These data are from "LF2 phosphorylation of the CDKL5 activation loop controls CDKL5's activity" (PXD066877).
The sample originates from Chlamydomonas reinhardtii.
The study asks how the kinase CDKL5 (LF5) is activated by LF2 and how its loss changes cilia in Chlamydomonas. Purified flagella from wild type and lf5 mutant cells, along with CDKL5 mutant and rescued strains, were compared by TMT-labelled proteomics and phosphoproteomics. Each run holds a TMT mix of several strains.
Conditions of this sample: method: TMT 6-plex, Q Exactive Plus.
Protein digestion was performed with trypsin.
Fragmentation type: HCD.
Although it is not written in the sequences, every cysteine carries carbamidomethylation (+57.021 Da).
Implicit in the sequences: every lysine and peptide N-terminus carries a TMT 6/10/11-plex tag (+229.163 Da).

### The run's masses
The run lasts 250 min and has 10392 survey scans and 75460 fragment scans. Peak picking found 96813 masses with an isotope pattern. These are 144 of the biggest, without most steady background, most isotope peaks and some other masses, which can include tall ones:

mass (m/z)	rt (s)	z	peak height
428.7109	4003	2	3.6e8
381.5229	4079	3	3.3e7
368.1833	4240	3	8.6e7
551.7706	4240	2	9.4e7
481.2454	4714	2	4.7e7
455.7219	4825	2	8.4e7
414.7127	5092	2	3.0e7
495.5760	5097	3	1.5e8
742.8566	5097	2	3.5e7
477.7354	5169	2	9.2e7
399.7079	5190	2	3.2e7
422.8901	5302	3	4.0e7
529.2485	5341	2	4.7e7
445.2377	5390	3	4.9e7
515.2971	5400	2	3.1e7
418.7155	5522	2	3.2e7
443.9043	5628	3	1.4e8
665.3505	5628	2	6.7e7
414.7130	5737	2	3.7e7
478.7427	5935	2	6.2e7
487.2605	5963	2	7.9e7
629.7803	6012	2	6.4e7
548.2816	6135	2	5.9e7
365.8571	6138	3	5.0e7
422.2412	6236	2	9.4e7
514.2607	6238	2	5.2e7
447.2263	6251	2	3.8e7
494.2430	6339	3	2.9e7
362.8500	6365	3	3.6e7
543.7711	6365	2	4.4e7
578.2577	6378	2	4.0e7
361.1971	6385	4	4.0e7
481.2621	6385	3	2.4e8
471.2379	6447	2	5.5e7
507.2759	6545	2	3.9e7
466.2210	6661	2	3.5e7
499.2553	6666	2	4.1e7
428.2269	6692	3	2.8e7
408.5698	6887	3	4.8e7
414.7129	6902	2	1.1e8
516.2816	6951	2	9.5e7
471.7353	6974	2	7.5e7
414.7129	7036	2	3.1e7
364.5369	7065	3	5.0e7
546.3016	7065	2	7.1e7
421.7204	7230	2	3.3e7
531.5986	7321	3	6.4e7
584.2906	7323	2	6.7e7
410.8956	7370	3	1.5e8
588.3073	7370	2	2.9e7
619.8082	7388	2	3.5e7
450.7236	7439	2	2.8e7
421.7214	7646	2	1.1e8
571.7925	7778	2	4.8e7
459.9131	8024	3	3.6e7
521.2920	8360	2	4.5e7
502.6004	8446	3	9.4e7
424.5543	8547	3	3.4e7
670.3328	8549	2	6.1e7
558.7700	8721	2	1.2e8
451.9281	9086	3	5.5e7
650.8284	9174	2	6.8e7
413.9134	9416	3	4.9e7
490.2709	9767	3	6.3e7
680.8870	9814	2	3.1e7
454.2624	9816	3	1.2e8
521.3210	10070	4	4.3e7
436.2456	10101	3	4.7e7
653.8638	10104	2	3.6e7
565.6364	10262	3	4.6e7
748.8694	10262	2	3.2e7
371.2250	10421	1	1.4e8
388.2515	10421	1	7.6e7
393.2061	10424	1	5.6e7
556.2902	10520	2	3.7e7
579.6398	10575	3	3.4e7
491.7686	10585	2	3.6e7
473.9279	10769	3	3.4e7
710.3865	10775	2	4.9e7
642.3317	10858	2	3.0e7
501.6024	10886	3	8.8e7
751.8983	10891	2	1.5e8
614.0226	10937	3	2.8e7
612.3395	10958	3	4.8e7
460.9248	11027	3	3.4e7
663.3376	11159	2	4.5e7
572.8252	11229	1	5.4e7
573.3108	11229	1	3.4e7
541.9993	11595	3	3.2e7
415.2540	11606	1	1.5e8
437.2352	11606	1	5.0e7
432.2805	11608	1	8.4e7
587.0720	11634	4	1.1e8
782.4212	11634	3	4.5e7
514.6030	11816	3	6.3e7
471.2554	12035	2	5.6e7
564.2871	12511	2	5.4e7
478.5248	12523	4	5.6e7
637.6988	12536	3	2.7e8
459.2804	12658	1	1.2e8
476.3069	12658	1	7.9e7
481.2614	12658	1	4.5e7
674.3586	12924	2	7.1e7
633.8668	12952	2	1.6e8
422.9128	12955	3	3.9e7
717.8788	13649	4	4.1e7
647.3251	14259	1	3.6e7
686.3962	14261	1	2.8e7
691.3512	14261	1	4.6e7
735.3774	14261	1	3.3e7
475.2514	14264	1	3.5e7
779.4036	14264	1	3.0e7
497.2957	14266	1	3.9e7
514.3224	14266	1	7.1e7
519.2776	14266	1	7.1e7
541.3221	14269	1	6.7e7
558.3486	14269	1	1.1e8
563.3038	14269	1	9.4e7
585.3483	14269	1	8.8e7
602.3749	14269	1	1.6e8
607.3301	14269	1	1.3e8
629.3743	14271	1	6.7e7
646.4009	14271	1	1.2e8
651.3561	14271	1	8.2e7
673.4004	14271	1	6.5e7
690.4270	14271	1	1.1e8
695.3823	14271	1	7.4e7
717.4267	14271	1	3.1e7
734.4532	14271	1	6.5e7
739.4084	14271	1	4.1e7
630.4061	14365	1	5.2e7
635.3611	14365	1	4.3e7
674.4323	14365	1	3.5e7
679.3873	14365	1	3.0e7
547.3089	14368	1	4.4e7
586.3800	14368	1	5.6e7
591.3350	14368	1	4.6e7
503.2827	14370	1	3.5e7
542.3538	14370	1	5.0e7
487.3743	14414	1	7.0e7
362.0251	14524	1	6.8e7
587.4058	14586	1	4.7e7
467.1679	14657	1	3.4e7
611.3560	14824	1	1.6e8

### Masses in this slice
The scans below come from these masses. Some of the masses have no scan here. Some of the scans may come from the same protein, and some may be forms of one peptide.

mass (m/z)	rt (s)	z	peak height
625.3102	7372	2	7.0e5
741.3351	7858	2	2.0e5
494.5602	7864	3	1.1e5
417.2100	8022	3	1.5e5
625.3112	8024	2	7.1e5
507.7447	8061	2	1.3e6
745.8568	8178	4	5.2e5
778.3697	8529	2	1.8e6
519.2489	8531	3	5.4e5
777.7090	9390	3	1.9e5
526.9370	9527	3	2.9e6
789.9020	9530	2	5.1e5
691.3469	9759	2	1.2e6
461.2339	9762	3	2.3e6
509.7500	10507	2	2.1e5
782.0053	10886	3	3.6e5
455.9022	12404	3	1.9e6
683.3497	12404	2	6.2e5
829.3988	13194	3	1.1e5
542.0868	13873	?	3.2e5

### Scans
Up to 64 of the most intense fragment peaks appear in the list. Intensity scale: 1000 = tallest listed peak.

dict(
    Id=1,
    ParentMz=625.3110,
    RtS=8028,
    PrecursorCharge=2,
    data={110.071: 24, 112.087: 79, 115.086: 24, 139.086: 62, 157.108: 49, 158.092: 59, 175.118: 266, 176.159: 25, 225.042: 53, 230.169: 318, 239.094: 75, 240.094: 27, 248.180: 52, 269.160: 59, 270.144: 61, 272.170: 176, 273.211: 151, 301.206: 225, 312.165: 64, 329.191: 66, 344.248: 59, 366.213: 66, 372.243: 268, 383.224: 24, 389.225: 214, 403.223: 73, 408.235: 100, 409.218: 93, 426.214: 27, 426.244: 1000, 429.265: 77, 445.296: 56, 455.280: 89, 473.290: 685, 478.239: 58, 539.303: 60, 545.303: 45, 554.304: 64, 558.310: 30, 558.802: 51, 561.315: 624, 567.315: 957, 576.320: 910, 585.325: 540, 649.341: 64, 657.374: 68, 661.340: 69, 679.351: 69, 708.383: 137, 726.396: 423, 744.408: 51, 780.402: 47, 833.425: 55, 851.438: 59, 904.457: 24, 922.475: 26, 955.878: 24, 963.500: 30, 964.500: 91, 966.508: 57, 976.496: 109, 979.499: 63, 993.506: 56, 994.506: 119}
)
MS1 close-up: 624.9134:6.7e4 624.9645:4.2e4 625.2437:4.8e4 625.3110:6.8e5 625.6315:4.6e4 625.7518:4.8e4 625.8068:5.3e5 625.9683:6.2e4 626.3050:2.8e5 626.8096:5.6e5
Fragment assignments:
426.244 → y4
576.320 → parent-H3PO4 2+
473.290 → b3
726.396 → b6-H3PO4
230.169 → intact tag
372.243 → b2
175.118 → y1
301.206 → b1
273.211 → a1
408.235 → y4-H2O
409.218 → y4-NH3
455.280 → b3-H2O
112.087 → immonium R-NH3
679.351 → y7-H3PO4
657.374 → b5
329.191 → y3
312.165 → y3-NH3
270.144 → internal ATP
344.248 → a2
851.438 → y9-H3PO4
158.092 → y1-NH3
445.296 → a3
157.108 → y1-H2O
780.402 → y8-H3PO4
Call: AATPSS(+79.97)PPGR (confidence 98%)

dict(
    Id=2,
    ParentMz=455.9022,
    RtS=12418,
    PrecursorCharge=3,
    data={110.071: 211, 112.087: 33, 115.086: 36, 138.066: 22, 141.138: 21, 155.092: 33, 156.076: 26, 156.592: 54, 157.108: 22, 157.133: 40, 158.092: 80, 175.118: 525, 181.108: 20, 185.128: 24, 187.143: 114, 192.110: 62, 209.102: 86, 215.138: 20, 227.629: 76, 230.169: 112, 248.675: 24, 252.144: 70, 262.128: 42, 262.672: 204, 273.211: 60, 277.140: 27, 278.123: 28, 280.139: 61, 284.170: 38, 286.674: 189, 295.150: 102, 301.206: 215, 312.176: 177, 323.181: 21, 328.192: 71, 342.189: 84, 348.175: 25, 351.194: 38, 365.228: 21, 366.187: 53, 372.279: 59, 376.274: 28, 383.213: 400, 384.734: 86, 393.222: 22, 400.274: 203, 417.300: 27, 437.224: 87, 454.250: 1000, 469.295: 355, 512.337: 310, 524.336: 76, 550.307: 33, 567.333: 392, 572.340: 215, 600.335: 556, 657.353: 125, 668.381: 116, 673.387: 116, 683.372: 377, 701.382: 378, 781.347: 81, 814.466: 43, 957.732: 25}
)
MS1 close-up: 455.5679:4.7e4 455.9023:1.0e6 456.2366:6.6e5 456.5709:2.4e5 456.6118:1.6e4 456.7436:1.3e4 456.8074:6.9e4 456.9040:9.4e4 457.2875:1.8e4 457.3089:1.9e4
Fragment assignments:
454.250 → y4
600.335 → b4-H3PO4
175.118 → y1
383.213 → y3
567.333 → y5
701.382 → b5-H3PO4
469.295 → b3-H3PO4
301.206 → b1
110.071 → immonium H
400.274 → b2
312.176 → y2
668.381 → y6
187.143 → internal TL-CO
230.169 → intact tag
295.150 → y2-NH3
437.224 → y4-NH3
209.102 → internal AH
781.347 → b5-H2O
158.092 → y1-NH3
227.629 → y4 2+
192.110 → y3 2+
280.139 → internal AAH
273.211 → a1
372.279 → a2
156.592 → y2 2+
366.187 → y3-NH3
814.466 → b6-H3PO4
157.133 → internal LA-CO
284.170 → y5 2+
550.307 → y5-NH3
112.087 → immonium R-NH3
185.128 → internal LA
157.108 → y1-H2O
393.222 → internal LAAH
181.108 → internal AH-CO
215.138 → internal TL
Call: AVS(+79.97)MTLAAHR (confidence 99%)

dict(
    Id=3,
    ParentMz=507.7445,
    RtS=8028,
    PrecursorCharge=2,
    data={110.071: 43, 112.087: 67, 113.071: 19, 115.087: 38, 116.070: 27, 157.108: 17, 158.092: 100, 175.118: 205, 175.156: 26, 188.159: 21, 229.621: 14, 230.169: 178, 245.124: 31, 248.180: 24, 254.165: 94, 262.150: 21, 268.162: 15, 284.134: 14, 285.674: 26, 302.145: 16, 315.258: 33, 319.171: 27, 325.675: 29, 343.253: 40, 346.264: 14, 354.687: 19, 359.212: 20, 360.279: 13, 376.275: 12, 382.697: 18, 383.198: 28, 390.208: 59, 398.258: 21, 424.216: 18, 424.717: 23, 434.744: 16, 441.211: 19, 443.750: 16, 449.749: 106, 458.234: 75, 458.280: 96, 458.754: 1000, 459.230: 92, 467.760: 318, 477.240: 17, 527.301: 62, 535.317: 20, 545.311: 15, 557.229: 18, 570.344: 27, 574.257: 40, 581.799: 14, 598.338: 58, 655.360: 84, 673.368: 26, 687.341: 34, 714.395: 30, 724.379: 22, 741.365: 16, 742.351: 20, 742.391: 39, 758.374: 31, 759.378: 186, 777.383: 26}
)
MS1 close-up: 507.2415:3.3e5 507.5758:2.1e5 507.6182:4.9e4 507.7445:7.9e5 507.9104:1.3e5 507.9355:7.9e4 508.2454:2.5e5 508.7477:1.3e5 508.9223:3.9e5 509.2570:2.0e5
Fragment assignments:
458.754 → parent-H3PO4 2+
175.118 → y1
230.169 → intact tag
158.092 → y1-NH3
458.280 → b2
459.230 → y5-H3PO4
655.360 → b5-H3PO4
112.087 → immonium R-NH3
527.301 → b3-H3PO4
390.208 → y4
598.338 → b4-H3PO4
343.253 → b1
574.257 → y6-H3PO4
742.391 → b6-H3PO4
315.258 → a1
245.124 → y2-NH3
319.171 → y3
262.150 → y2
157.108 → y1-H2O
302.145 → y3-NH3
Call: LDS(+79.97)AGSR (confidence 98%)

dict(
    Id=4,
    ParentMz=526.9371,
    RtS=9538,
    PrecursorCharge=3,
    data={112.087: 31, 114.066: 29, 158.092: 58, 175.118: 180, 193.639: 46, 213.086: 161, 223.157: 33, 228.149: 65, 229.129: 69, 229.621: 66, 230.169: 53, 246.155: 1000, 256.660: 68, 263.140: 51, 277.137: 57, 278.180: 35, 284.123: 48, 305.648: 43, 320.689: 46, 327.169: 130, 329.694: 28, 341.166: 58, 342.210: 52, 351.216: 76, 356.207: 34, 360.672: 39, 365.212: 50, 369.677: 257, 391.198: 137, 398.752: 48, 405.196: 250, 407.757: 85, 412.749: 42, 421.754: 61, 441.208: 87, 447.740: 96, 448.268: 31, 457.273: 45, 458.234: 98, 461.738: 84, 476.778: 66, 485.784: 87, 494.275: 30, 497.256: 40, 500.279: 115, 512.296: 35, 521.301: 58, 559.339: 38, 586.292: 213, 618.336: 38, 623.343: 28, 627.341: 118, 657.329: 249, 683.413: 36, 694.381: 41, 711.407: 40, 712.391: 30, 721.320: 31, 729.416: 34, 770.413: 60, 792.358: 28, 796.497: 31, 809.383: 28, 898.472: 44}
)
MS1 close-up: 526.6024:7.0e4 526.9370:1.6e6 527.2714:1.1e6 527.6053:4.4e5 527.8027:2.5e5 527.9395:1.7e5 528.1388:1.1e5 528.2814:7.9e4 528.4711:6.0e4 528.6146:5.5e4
Fragment assignments:
246.155 → y2
369.677 → b5 2+
405.196 → b6 2+
657.329 → y7
586.292 → y6
175.118 → y1
213.086 → internal PD
458.234 → y4
441.208 → y4-NH3
461.738 → b7 2+
229.129 → y2-NH3
256.660 → b3-H3PO4 2+
229.621 → y4 2+
476.778 → b9-H3PO4 2+
228.149 → b2-H3PO4 2+
770.413 → y8
341.166 → b4 2+
158.092 → y1-NH3
277.137 → b2 2+
230.169 → intact tag
284.123 → internal APD
320.689 → b5-H3PO4 2+
193.639 → b1 2+
898.472 → y10
305.648 → b3 2+
412.749 → b7-H3PO4 2+
711.407 → b6-H3PO4
497.256 → b8 2+
360.672 → b5-H2O 2+
618.336 → b12-H3PO4 2+
512.296 → b10-H3PO4 2+
356.207 → b6-H3PO4 2+
112.087 → immonium R-NH3
721.320 → b5-NH3
448.268 → b8-H3PO4 2+
494.275 → parent-H3PO4 3+
792.358 → b6-NH3
809.383 → b6
Call: RS(+79.97)GAGALAGAPDAR (confidence 99%)

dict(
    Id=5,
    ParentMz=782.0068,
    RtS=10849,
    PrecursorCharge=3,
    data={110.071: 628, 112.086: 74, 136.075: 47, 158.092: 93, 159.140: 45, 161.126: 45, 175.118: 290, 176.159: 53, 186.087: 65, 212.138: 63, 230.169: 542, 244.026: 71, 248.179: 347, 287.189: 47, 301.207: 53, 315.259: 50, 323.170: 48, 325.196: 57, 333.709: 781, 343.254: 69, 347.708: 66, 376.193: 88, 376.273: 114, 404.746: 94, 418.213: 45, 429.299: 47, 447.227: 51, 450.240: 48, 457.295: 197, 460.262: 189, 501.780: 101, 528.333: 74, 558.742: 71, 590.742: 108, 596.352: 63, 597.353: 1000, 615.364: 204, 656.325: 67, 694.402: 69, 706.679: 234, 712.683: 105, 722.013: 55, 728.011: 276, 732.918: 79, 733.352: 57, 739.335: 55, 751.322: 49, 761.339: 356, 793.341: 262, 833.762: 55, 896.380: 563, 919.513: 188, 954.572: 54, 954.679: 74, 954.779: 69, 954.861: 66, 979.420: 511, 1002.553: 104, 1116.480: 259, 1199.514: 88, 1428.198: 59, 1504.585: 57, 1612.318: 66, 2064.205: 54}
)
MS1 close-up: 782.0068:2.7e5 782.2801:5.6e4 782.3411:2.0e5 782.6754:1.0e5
Fragment assignments:
597.353 → b4-H3PO4
110.071 → immonium H
896.380 → y10
230.169 → intact tag
979.420 → y11-CH4SO
175.118 → y1
1116.480 → y12-CH4SO
457.295 → b2
919.513 → b7-H3PO4
590.742 → y12 2+
158.092 → y1-NH3
376.193 → y4
112.086 → immonium R-NH3
528.333 → b3
558.742 → y12-CH4SO 2+
343.254 → b1
694.402 → b5-H3PO4
447.227 → y5
315.259 → a1
323.170 → internal PPQ
136.075 → immonium Y
429.299 → a2
Call: LNAS(+79.97)PPQM(+15.99)HM(+15.99)DGGGYASGGR (confidence 99%)

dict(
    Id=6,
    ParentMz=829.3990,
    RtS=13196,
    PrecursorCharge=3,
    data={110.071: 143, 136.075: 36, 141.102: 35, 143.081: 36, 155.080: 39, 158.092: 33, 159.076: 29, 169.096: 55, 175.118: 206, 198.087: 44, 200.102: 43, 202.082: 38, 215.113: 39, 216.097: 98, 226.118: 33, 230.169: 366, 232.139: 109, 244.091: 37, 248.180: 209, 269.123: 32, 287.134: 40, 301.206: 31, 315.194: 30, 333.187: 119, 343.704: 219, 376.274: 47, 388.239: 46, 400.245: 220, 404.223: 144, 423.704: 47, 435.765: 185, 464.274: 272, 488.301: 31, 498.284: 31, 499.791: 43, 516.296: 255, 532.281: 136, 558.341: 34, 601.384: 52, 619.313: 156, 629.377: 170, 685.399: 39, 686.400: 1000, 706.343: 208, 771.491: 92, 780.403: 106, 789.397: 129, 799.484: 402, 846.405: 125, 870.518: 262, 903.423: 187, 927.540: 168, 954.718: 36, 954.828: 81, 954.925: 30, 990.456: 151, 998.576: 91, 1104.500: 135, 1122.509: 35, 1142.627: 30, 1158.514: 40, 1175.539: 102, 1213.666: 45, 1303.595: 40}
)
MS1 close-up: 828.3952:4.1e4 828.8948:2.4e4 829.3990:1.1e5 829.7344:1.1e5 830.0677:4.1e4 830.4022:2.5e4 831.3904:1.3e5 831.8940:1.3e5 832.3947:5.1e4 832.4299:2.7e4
Fragment assignments:
686.400 → b5
799.484 → b6
230.169 → intact tag
870.518 → b7
516.296 → b3
706.343 → y8
175.118 → y1
903.423 → y11-H3PO4
629.377 → b4
927.540 → b8
619.313 → y7
990.456 → y12-H3PO4
404.223 → y4
532.281 → y6
1104.500 → y13-H3PO4
846.405 → y10-H3PO4
333.187 → y3
232.139 → y2
1175.539 → y14-H3PO4
216.097 → internal SQ
771.491 → a6
998.576 → b9
601.384 → a4
423.704 → y10-H3PO4 2+
388.239 → b2
1213.666 → b12
198.087 → internal SQ-H2O
200.102 → internal AGA
287.134 → internal AGAS
1303.595 → y16-H3PO4
215.113 → y2-NH3
202.082 → internal NS
143.081 → internal AA
158.092 → y1-NH3
488.301 → a3
301.206 → b1
498.284 → b3-H2O
1142.627 → b11
159.076 → internal AS
Call: ASQLGLAGASGAANSGGT(+79.97)SSGAATGR (confidence 95%)

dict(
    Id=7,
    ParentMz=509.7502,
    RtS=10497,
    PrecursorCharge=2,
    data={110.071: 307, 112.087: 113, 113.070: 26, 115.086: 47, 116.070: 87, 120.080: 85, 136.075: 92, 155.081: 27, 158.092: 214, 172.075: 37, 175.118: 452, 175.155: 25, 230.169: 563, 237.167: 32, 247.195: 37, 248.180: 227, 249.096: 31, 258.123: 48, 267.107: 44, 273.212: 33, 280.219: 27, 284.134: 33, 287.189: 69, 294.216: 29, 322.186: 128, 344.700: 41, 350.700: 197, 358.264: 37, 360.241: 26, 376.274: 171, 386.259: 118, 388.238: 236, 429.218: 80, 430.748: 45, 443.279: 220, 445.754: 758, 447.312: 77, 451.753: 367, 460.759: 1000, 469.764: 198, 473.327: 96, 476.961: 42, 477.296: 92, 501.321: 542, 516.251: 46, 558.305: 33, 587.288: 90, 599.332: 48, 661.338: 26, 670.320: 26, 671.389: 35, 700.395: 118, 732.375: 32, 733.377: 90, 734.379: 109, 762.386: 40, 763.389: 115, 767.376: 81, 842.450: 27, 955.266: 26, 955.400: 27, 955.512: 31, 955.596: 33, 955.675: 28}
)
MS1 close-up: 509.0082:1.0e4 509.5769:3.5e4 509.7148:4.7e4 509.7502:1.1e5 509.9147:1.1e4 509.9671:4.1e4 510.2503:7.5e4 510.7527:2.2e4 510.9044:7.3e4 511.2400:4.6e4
Fragment assignments:
460.759 → parent-H3PO4 2+
230.169 → intact tag
175.118 → y1
443.279 → b3
158.092 → y1-NH3
322.186 → y2
386.259 → b2
112.087 → immonium R-NH3
120.080 → immonium F
287.189 → b1
599.332 → b5-H3PO4
358.264 → a2
Call: GVGSS(+79.97)FR (confidence 30%) or GVGS(+79.97)SFR (confidence 20%)
The site of the modification is ambiguous.

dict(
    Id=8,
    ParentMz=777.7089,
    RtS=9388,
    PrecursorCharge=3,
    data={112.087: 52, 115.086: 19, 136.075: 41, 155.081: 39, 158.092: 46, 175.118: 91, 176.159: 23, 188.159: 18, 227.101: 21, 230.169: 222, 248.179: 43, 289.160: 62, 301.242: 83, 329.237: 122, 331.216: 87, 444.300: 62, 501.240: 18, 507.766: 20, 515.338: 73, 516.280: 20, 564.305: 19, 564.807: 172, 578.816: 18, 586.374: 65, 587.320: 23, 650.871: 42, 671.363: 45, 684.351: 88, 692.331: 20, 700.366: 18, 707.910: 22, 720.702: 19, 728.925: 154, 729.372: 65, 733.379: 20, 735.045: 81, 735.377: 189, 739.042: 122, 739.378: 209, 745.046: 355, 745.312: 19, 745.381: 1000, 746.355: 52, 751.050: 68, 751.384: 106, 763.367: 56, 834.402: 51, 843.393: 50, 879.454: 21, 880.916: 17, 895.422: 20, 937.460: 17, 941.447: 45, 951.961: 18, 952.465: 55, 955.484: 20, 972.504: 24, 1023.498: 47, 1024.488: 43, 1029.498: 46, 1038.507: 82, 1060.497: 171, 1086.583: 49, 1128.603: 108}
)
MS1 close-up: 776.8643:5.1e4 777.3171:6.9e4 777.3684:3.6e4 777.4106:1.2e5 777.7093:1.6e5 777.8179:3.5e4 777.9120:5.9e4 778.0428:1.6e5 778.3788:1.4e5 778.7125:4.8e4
Fragment assignments:
745.046 → parent-H3PO4 3+
230.169 → intact tag
1060.497 → y12
175.118 → y1
331.216 → b1
515.338 → b3
586.374 → b4
444.300 → b2
763.367 → y9
746.355 → y16 2+
112.087 → immonium R-NH3
834.402 → y10
158.092 → y1-NH3
941.447 → b7
587.320 → b10-H3PO4 2+
895.422 → y20-H3PO4 2+
692.331 → y8
700.366 → b12-H3PO4 2+
951.961 → y21-H3PO4 2+
Call: TLAAS(+79.97)STSSRPEAASAGASGSR (confidence 50%) or TLAASS(+79.97)TSSRPEAASAGASGSR (confidence 45%)
The site of the modification is ambiguous.

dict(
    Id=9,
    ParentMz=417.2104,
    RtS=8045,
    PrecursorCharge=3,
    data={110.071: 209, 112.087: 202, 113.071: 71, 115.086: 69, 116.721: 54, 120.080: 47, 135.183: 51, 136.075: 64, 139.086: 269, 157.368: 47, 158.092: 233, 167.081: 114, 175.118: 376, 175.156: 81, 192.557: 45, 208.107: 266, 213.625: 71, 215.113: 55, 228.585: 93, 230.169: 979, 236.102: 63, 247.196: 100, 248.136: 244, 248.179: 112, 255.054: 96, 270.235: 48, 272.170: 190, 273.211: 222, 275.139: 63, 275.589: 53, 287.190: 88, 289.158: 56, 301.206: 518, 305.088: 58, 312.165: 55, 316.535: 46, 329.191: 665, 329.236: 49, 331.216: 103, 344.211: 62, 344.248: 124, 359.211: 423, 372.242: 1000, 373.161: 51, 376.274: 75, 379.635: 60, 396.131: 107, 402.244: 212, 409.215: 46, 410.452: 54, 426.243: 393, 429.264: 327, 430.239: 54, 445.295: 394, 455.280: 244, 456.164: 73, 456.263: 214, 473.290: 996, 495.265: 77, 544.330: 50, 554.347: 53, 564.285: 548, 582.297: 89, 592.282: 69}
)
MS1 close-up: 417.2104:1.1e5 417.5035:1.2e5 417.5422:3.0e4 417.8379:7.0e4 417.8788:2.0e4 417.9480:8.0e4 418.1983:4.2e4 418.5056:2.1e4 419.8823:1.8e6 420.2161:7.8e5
Same neutral mass as scan 1, in a different charge state and at about the same time. Recurring here: that scan's b1, b2, b3, y1, y3 and y4.
Fragment assignments:
372.242 → b2
473.290 → b3
230.169 → intact tag
329.191 → y3
301.206 → b1
445.295 → a3
426.243 → y4
175.118 → y1
455.280 → b3-H2O
248.136 → y5-H3PO4 2+
158.092 → y1-NH3
273.211 → a1
112.087 → immonium R-NH3
344.248 → a2
582.297 → y6-H3PO4
495.265 → y5-H3PO4
213.625 → y4 2+
215.113 → y2-NH3
312.165 → y3-NH3
409.215 → y4-NH3
Call: AATPSS(+79.97)PPGR (confidence 95%)

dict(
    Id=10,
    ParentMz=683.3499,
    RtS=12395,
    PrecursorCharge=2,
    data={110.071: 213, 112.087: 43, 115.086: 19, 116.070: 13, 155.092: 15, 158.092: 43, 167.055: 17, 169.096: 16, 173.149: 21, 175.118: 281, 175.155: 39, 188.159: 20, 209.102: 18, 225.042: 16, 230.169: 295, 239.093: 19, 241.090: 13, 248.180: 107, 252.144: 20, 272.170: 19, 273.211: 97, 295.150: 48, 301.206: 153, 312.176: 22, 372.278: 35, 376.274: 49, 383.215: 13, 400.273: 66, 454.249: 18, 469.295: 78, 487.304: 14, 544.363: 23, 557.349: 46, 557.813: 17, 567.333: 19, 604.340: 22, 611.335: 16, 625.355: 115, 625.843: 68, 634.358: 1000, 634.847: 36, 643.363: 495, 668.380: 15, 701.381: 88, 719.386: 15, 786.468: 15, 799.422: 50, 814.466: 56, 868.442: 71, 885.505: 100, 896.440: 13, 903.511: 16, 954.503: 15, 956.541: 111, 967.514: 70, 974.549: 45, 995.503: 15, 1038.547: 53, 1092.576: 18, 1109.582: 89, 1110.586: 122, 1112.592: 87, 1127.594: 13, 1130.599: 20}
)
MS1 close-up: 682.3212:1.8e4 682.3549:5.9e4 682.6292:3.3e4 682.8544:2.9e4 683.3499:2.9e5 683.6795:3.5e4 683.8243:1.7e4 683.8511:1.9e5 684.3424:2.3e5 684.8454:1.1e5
The same neutral mass as scan 2, at another charge and at about the same time. Shared peaks include that scan's b1, b2, y1, y2, y3, y4, y5 and y6.
Fragment assignments:
634.358 → parent-H3PO4 2+
230.169 → intact tag
175.118 → y1
110.071 → immonium H
301.206 → b1
956.541 → b8-H3PO4
885.505 → b7-H3PO4
273.211 → a1
701.381 → b5-H3PO4
469.295 → b3-H3PO4
868.442 → y8-H3PO4
967.514 → y9-H3PO4
400.273 → b2
814.466 → b6-H3PO4
799.422 → y7
295.150 → y2-NH3
112.087 → immonium R-NH3
158.092 → y1-NH3
372.278 → a2
312.176 → y2
567.333 → y5
209.102 → internal AH
454.249 → y4
668.380 → y6
383.215 → y3
Call: AVS(+79.97)MTLAAHR (confidence 98%)

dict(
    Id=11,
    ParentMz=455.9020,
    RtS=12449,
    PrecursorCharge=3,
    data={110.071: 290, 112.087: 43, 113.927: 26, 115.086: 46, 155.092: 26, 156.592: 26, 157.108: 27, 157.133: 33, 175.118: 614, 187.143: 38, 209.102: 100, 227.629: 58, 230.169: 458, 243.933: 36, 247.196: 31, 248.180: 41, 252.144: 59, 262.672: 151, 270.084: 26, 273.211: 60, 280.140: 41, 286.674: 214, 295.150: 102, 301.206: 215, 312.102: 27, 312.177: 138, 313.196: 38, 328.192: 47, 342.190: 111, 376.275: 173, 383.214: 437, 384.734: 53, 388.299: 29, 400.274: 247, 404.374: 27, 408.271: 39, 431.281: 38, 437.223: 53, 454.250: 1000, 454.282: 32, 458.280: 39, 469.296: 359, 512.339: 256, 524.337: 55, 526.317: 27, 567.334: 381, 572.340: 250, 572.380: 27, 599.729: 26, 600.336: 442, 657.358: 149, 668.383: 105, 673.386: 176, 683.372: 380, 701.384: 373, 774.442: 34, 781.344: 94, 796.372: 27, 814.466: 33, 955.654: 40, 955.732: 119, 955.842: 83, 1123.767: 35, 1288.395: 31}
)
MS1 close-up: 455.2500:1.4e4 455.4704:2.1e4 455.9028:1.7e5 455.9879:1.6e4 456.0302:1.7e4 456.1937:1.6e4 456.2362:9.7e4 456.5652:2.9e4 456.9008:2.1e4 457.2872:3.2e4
The same precursor as scan 2. Recurring here: that scan's y1, y2, y2 2+, y3, y4, y4 2+, y5 and y6.
Fragment assignments:
454.250 → y4
175.118 → y1
230.169 → intact tag
600.336 → b4-H3PO4
383.214 → y3
567.334 → y5
701.384 → b5-H3PO4
469.296 → b3-H3PO4
110.071 → immonium H
400.274 → b2
301.206 → b1
312.177 → y2
668.383 → y6
295.150 → y2-NH3
209.102 → internal AH
781.344 → b5-H2O
273.211 → a1
227.629 → y4 2+
437.223 → y4-NH3
112.087 → immonium R-NH3
280.140 → internal AAH
814.466 → b6-H3PO4
157.108 → y1-H2O
156.592 → y2 2+
Call: AVS(+79.97)MTLAAHR (confidence 99%)

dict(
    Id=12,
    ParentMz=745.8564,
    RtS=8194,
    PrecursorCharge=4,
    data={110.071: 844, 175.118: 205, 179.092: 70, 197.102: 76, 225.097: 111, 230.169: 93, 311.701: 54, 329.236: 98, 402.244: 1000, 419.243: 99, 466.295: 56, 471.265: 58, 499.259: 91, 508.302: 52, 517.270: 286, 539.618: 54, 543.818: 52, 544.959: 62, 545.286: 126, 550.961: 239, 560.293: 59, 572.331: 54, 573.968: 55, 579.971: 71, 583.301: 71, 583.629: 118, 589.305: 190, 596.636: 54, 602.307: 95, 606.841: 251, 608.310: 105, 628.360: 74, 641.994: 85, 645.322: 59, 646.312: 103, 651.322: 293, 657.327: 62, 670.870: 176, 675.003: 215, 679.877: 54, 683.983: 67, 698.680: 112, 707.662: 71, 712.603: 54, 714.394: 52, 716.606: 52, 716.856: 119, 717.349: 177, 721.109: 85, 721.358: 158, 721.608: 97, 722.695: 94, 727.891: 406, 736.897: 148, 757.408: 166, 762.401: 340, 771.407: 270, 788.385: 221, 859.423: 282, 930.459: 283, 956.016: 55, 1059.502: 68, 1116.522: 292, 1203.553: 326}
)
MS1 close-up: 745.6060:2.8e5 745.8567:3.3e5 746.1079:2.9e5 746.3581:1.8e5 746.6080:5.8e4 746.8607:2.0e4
Fragment assignments:
402.244 → y4
110.071 → immonium H
727.891 → b14-H2O 2+
1116.522 → y12
517.270 → y5
930.459 → y10
859.423 → y9
771.407 → b15-H2O 2+
606.841 → b11-H2O 2+
788.385 → y8
175.118 → y1
717.349 → y7
670.870 → b13-H2O 2+
721.358 → parent-H3PO4 4+ M+1
736.897 → b14 2+
225.097 → internal SH
646.312 → y6
329.236 → b1
721.608 → parent-H3PO4 4+ M+2
230.169 → intact tag
721.109 → parent-H3PO4 4+
197.102 → internal SH-CO
707.662 → b20 3+
1059.502 → y11
683.983 → b19 3+
466.295 → b2
572.331 → b10 2+
679.877 → b13 2+
311.701 → b3 2+
508.302 → b8 2+
543.818 → b9 2+
Call: VHRPAPAGAGSAGNSHS(+79.97)GEAAAAEN(+0.98)GAVR isolated at M+1 (confidence 85%)

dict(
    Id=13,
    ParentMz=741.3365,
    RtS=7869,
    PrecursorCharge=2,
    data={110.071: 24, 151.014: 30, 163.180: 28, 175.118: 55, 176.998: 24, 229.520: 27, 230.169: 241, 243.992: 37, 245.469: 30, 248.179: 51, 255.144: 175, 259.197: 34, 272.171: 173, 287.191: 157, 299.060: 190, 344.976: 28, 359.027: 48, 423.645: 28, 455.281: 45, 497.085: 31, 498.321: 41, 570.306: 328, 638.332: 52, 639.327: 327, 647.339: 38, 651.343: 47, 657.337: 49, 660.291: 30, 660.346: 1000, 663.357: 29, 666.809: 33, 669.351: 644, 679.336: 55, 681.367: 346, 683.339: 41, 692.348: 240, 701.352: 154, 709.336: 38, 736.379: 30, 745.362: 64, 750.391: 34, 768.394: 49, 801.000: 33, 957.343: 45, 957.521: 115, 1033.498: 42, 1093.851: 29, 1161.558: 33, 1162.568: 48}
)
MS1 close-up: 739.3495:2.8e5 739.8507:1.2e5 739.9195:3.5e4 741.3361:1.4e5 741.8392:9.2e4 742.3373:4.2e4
Fragment assignments:
681.367 → y6-CH4SO
570.306 → b4
639.327 → b5-H3PO4
230.169 → intact tag
692.348 → parent-H3PO4 2+
255.144 → y2-NH3
272.171 → y2
287.191 → b1
745.362 → y6
175.118 → y1
455.281 → b3
709.336 → parent-CH4SO 2+
259.197 → a1
736.379 → b6-H3PO4
Call: GPADS(+79.97)PM(+15.99)QTPR (confidence 85%) or GPADSPM(+15.99)QT(+79.97)PR (confidence 15%)
The site of the modification is ambiguous.

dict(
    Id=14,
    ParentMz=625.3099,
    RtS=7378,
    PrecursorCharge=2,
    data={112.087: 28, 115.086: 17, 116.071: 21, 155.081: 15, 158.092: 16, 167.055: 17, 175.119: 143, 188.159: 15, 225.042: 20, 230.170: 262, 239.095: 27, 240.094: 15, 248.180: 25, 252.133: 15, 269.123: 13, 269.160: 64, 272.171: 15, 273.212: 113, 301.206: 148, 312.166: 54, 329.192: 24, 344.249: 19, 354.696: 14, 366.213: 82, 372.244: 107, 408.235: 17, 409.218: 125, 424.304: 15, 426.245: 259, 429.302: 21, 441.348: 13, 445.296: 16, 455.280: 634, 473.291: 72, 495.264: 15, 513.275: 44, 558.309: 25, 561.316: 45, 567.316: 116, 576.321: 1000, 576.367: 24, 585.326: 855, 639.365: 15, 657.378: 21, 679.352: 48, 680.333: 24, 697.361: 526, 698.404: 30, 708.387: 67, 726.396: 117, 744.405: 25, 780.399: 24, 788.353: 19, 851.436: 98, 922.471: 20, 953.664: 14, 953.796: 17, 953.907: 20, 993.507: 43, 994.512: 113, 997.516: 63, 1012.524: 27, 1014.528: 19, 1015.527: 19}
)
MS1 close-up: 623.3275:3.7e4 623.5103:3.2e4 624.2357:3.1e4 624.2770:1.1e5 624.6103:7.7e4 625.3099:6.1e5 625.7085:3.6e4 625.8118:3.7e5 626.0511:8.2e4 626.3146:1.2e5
The same precursor as scan 1, but 11 min earlier. A modification may sit on another residue here, which would move the fragments between the two sites. The peaks in common include that scan's b1, b2, y1, y3 and y4.
Fragment assignments:
576.321 → parent-H3PO4 2+
455.280 → b3-H3PO4
697.361 → y7
230.170 → intact tag
426.245 → y4
301.206 → b1
175.119 → y1
409.218 → y4-NH3
726.396 → b6-H3PO4
273.212 → a1
372.244 → b2
851.436 → y9-H3PO4
312.166 → y3-NH3
679.352 → y7-H2O
513.275 → y5
112.087 → immonium R-NH3
680.333 → y7-NH3
329.192 → y3
780.399 → y8-H3PO4
344.249 → a2
408.235 → y4-H2O
158.092 → y1-NH3
639.365 → b5-H3PO4
252.133 → internal PPG
155.081 → internal PG
495.264 → y5-H2O
Call: AAT(+79.97)PSSPPGR (confidence 98%)

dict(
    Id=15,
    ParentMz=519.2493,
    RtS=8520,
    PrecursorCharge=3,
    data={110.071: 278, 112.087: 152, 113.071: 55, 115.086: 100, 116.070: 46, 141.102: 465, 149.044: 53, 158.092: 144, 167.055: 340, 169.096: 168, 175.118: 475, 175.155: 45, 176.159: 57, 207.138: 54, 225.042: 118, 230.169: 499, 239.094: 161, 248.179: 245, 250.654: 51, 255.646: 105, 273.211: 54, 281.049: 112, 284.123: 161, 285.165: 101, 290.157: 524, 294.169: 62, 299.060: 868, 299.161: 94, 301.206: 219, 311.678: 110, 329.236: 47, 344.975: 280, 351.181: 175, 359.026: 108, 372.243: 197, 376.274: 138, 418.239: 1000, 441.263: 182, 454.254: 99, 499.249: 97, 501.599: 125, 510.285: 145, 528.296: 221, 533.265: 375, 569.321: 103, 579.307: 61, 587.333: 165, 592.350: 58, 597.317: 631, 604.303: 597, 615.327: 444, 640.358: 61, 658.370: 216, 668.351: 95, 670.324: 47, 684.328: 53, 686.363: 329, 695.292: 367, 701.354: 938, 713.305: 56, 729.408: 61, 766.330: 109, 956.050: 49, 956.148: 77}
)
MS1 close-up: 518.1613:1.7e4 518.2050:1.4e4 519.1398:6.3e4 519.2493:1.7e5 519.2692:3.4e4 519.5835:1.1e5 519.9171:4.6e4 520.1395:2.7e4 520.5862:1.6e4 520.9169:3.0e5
Fragment assignments:
418.239 → y4
701.354 → y7
604.303 → y6
230.169 → intact tag
175.118 → y1
141.102 → internal AP-CO
615.327 → b5-H3PO4
533.265 → y5
695.292 → b5-H2O
686.363 → b6-H3PO4
528.296 → b4-H3PO4
301.206 → b1
372.243 → b2
441.263 → b3-H3PO4
351.181 → y7 2+
169.096 → internal AP
284.123 → internal PAD
112.087 → immonium R-NH3
158.092 → y1-NH3
766.330 → b6-H2O
713.305 → b5
273.211 → a1
684.328 → y7-NH3
Call: AAS(+79.97)SSAAPADSGVR (confidence 95%)

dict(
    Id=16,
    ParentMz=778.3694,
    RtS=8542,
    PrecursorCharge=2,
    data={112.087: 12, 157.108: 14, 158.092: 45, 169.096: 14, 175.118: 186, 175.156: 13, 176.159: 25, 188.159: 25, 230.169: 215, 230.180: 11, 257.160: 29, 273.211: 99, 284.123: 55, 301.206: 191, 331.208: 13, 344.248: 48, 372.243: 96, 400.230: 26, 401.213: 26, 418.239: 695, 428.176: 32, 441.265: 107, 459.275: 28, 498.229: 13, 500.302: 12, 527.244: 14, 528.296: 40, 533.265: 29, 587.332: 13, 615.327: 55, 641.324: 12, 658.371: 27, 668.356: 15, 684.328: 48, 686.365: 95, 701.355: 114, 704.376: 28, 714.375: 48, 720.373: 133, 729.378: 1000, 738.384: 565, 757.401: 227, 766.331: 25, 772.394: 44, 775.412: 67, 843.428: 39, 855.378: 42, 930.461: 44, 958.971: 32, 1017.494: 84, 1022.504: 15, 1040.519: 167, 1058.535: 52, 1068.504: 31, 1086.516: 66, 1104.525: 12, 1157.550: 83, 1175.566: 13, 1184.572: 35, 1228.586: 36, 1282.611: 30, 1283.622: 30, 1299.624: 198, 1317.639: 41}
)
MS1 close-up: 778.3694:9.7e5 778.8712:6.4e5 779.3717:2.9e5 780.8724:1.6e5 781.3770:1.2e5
Same neutral mass as scan 15, in a different charge state and at about the same time. The peaks in common include that scan's b1, b2, y1, y4, y5 and y7.
Fragment assignments:
729.378 → parent-H3PO4 2+
418.239 → y4
757.401 → b7-H3PO4
230.169 → intact tag
301.206 → b1
175.118 → y1
1040.519 → b10-H3PO4
701.355 → y7
441.265 → b3-H3PO4
273.211 → a1
372.243 → b2
686.365 → b6-H3PO4
1017.494 → y11
1157.550 → y13-H3PO4
1086.516 → y12-H3PO4
615.327 → b5-H3PO4
284.123 → internal PAD
344.248 → a2
684.328 → y7-NH3
158.092 → y1-NH3
772.394 → y8
930.461 → y10
855.378 → b7
528.296 → b4-H3PO4
843.428 → y9
1184.572 → b12-H3PO4
428.176 → internal PADSG
533.265 → y5
257.160 → y2-NH3
400.230 → y4-H2O
401.213 → y4-NH3
766.331 → b6-H2O
169.096 → internal AP
157.108 → y1-H2O
527.244 → internal PADSGV
331.208 → y3
112.087 → immonium R-NH3
Call: AAS(+79.97)SSAAPADSGVR (confidence 80%) or AASS(+79.97)SAAPADSGVR (confidence 20%)
The site of the modification is ambiguous.

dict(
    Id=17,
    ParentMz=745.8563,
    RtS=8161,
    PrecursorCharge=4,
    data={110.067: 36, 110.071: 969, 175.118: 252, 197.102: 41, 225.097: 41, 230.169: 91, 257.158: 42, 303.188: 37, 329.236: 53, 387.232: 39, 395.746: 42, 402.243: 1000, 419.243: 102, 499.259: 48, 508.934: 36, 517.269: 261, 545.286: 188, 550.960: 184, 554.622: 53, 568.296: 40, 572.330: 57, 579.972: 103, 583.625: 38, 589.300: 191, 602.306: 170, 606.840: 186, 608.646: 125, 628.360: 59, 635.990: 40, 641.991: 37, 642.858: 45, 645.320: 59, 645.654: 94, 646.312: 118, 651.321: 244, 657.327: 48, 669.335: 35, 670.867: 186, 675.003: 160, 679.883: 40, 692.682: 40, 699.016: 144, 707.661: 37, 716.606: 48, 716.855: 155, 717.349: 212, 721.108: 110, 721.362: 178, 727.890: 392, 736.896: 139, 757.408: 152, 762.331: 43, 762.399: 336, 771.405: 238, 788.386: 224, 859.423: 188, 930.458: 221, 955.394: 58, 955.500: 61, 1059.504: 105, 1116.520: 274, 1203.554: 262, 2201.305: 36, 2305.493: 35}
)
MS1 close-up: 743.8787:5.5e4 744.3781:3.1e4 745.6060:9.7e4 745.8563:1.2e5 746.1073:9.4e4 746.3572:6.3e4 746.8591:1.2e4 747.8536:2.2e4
Fragment assignments:
402.243 → y4
110.071 → immonium H
727.890 → b14-H2O 2+
1116.520 → y12
1203.554 → y13
517.269 → y5
175.118 → y1
771.405 → b15-H3PO4 2+
788.386 → y8
930.458 → y10
717.349 → y7
859.423 → y9
670.867 → b13-H2O 2+
606.840 → b11-H2O 2+
721.362 → parent-H3PO4 4+ M+1
736.896 → b14 2+
646.312 → y6
721.108 → parent-H3PO4 4+
1059.504 → y11
230.169 → intact tag
572.330 → b10 2+
329.236 → b1
257.158 → y2-NH3
395.746 → b5 2+
197.102 → internal HS-CO
225.097 → internal HS
387.232 → b5-NH3 2+
303.188 → b3-NH3 2+
707.661 → b20 3+
Call: VHRPAPAGAGSAGNS(+79.97)HSGEAAAAEN(+0.98)GAVR isolated at M+1 (confidence 90%)

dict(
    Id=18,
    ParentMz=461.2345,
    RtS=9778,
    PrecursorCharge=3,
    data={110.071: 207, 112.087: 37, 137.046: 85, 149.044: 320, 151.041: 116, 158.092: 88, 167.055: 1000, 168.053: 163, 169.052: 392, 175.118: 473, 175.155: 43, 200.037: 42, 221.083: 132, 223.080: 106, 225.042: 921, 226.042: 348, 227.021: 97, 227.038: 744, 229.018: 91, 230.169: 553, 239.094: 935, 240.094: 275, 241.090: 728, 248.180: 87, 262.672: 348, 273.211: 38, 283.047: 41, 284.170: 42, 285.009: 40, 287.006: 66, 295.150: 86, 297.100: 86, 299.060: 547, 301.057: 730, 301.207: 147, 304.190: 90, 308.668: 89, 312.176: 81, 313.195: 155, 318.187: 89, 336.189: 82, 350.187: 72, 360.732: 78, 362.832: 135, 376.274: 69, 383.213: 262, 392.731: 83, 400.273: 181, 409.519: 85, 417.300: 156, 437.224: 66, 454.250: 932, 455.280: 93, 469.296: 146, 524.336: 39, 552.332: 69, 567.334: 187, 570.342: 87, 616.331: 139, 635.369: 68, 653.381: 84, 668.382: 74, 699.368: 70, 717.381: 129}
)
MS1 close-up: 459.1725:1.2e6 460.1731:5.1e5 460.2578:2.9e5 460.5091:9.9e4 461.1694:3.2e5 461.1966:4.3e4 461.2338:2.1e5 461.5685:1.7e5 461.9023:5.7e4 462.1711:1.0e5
Compared with scan 10, this peptide measures about 16.00 Da heavier. The peaks in common include scan 10's b1, b2, y1, y2, y3, y4, y5 and y6.
Fragment assignments:
454.250 → y4
230.169 → intact tag
175.118 → y1
383.213 → y3
110.071 → immonium H
567.334 → y5
400.273 → b2
301.207 → b1
469.296 → b3-H3PO4
616.331 → b4-H3PO4
717.381 → b5-H3PO4
158.092 → y1-NH3
295.150 → y2-NH3
312.176 → y2
668.382 → y6
437.224 → y4-NH3
284.170 → y5 2+
273.211 → a1
112.087 → immonium R-NH3
Call: AVS(+79.97)M(+15.99)TLAAHR (confidence 99%)

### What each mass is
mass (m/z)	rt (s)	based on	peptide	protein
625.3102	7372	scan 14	AAT(+79.97)PSSPPGR	Nephrocystin 3-like N-terminal domain-containing protein (A0A2K3DW96)
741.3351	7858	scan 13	GPADS(+79.97)PM(+15.99)QTPR (site uncertain)	Nephrocystin 3-like N-terminal domain-containing protein (A0A2K3DW96)
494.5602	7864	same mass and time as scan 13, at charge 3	GPADS(+79.97)PM(+15.99)QTPR (site uncertain)	Nephrocystin 3-like N-terminal domain-containing protein (A0A2K3DW96)
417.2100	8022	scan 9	AATPSS(+79.97)PPGR	Nephrocystin 3-like N-terminal domain-containing protein (A0A2K3DW96)
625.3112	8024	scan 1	AATPSS(+79.97)PPGR	Nephrocystin 3-like N-terminal domain-containing protein (A0A2K3DW96)
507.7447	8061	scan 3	LDS(+79.97)AGSR	Protein kinase domain-containing protein (A0A2K3D5B0)
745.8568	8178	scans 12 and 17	VHRPAPAGAGSAGNS(+79.97)HSGEAAAAEN(+0.98)GAVR isolated at M+1	Nephrocystin 3-like N-terminal domain-containing protein (A0A2K3DW96)
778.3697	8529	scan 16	AAS(+79.97)SSAAPADSGVR (site uncertain)	Protein kinase domain-containing protein (A0A2K3D5B0)
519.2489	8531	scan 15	AAS(+79.97)SSAAPADSGVR	Protein kinase domain-containing protein (A0A2K3D5B0)
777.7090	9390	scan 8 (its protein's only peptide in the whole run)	TLAAS(+79.97)STSSRPEAASAGASGSR (site uncertain)	Essential protein Yae1 N-terminal domain-containing protein (A0A2K3DDW9) (rests on one peptide)
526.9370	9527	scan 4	RS(+79.97)GAGALAGAPDAR	Nephrocystin 3-like N-terminal domain-containing protein (A0A2K3DW96)
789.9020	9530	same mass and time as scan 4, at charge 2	RS(+79.97)GAGALAGAPDAR	Nephrocystin 3-like N-terminal domain-containing protein (A0A2K3DW96)
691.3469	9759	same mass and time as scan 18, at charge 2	AVS(+79.97)M(+15.99)TLAAHR	Nephrocystin 3-like N-terminal domain-containing protein (A0A2K3DW96)
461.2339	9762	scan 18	AVS(+79.97)M(+15.99)TLAAHR	Nephrocystin 3-like N-terminal domain-containing protein (A0A2K3DW96)
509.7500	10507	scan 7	GVGSS(+79.97)FR (only a guess)	Nephrocystin 3-like N-terminal domain-containing protein (A0A2K3DW96), if the peptide is right
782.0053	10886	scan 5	LNAS(+79.97)PPQM(+15.99)HM(+15.99)DGGGYASGGR	Protein kinase domain-containing protein (A0A2K3D5B0)
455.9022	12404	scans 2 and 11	AVS(+79.97)MTLAAHR	Nephrocystin 3-like N-terminal domain-containing protein (A0A2K3DW96)
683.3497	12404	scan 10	AVS(+79.97)MTLAAHR	Nephrocystin 3-like N-terminal domain-containing protein (A0A2K3DW96)
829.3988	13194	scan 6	ASQLGLAGASGAANSGGT(+79.97)SSGAATGR	Nephrocystin 3-like N-terminal domain-containing protein (A0A2K3DW96)
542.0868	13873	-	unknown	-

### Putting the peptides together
- Scans 1, 2, 4, 6, 9, 10, 11, 12, 13, 14, 17 and 18: 6 peptides of Nephrocystin 3-like N-terminal domain-containing protein (CHLRE_03g159350v5, A0A2K3DW96). These scans cover residues 1122-1132, 1159-1168, 1301-1314, 2666-2691 and 2956-2994 of its 3103 residues. Scan 7 may belong here too.
- Scans 3, 5, 15 and 16: 3 peptides of Protein kinase domain-containing protein (CHLRE_12g538300v5, A0A2K3D5B0). These scans cover residues 325-338, 434-440 and 510-529 of its 640 residues.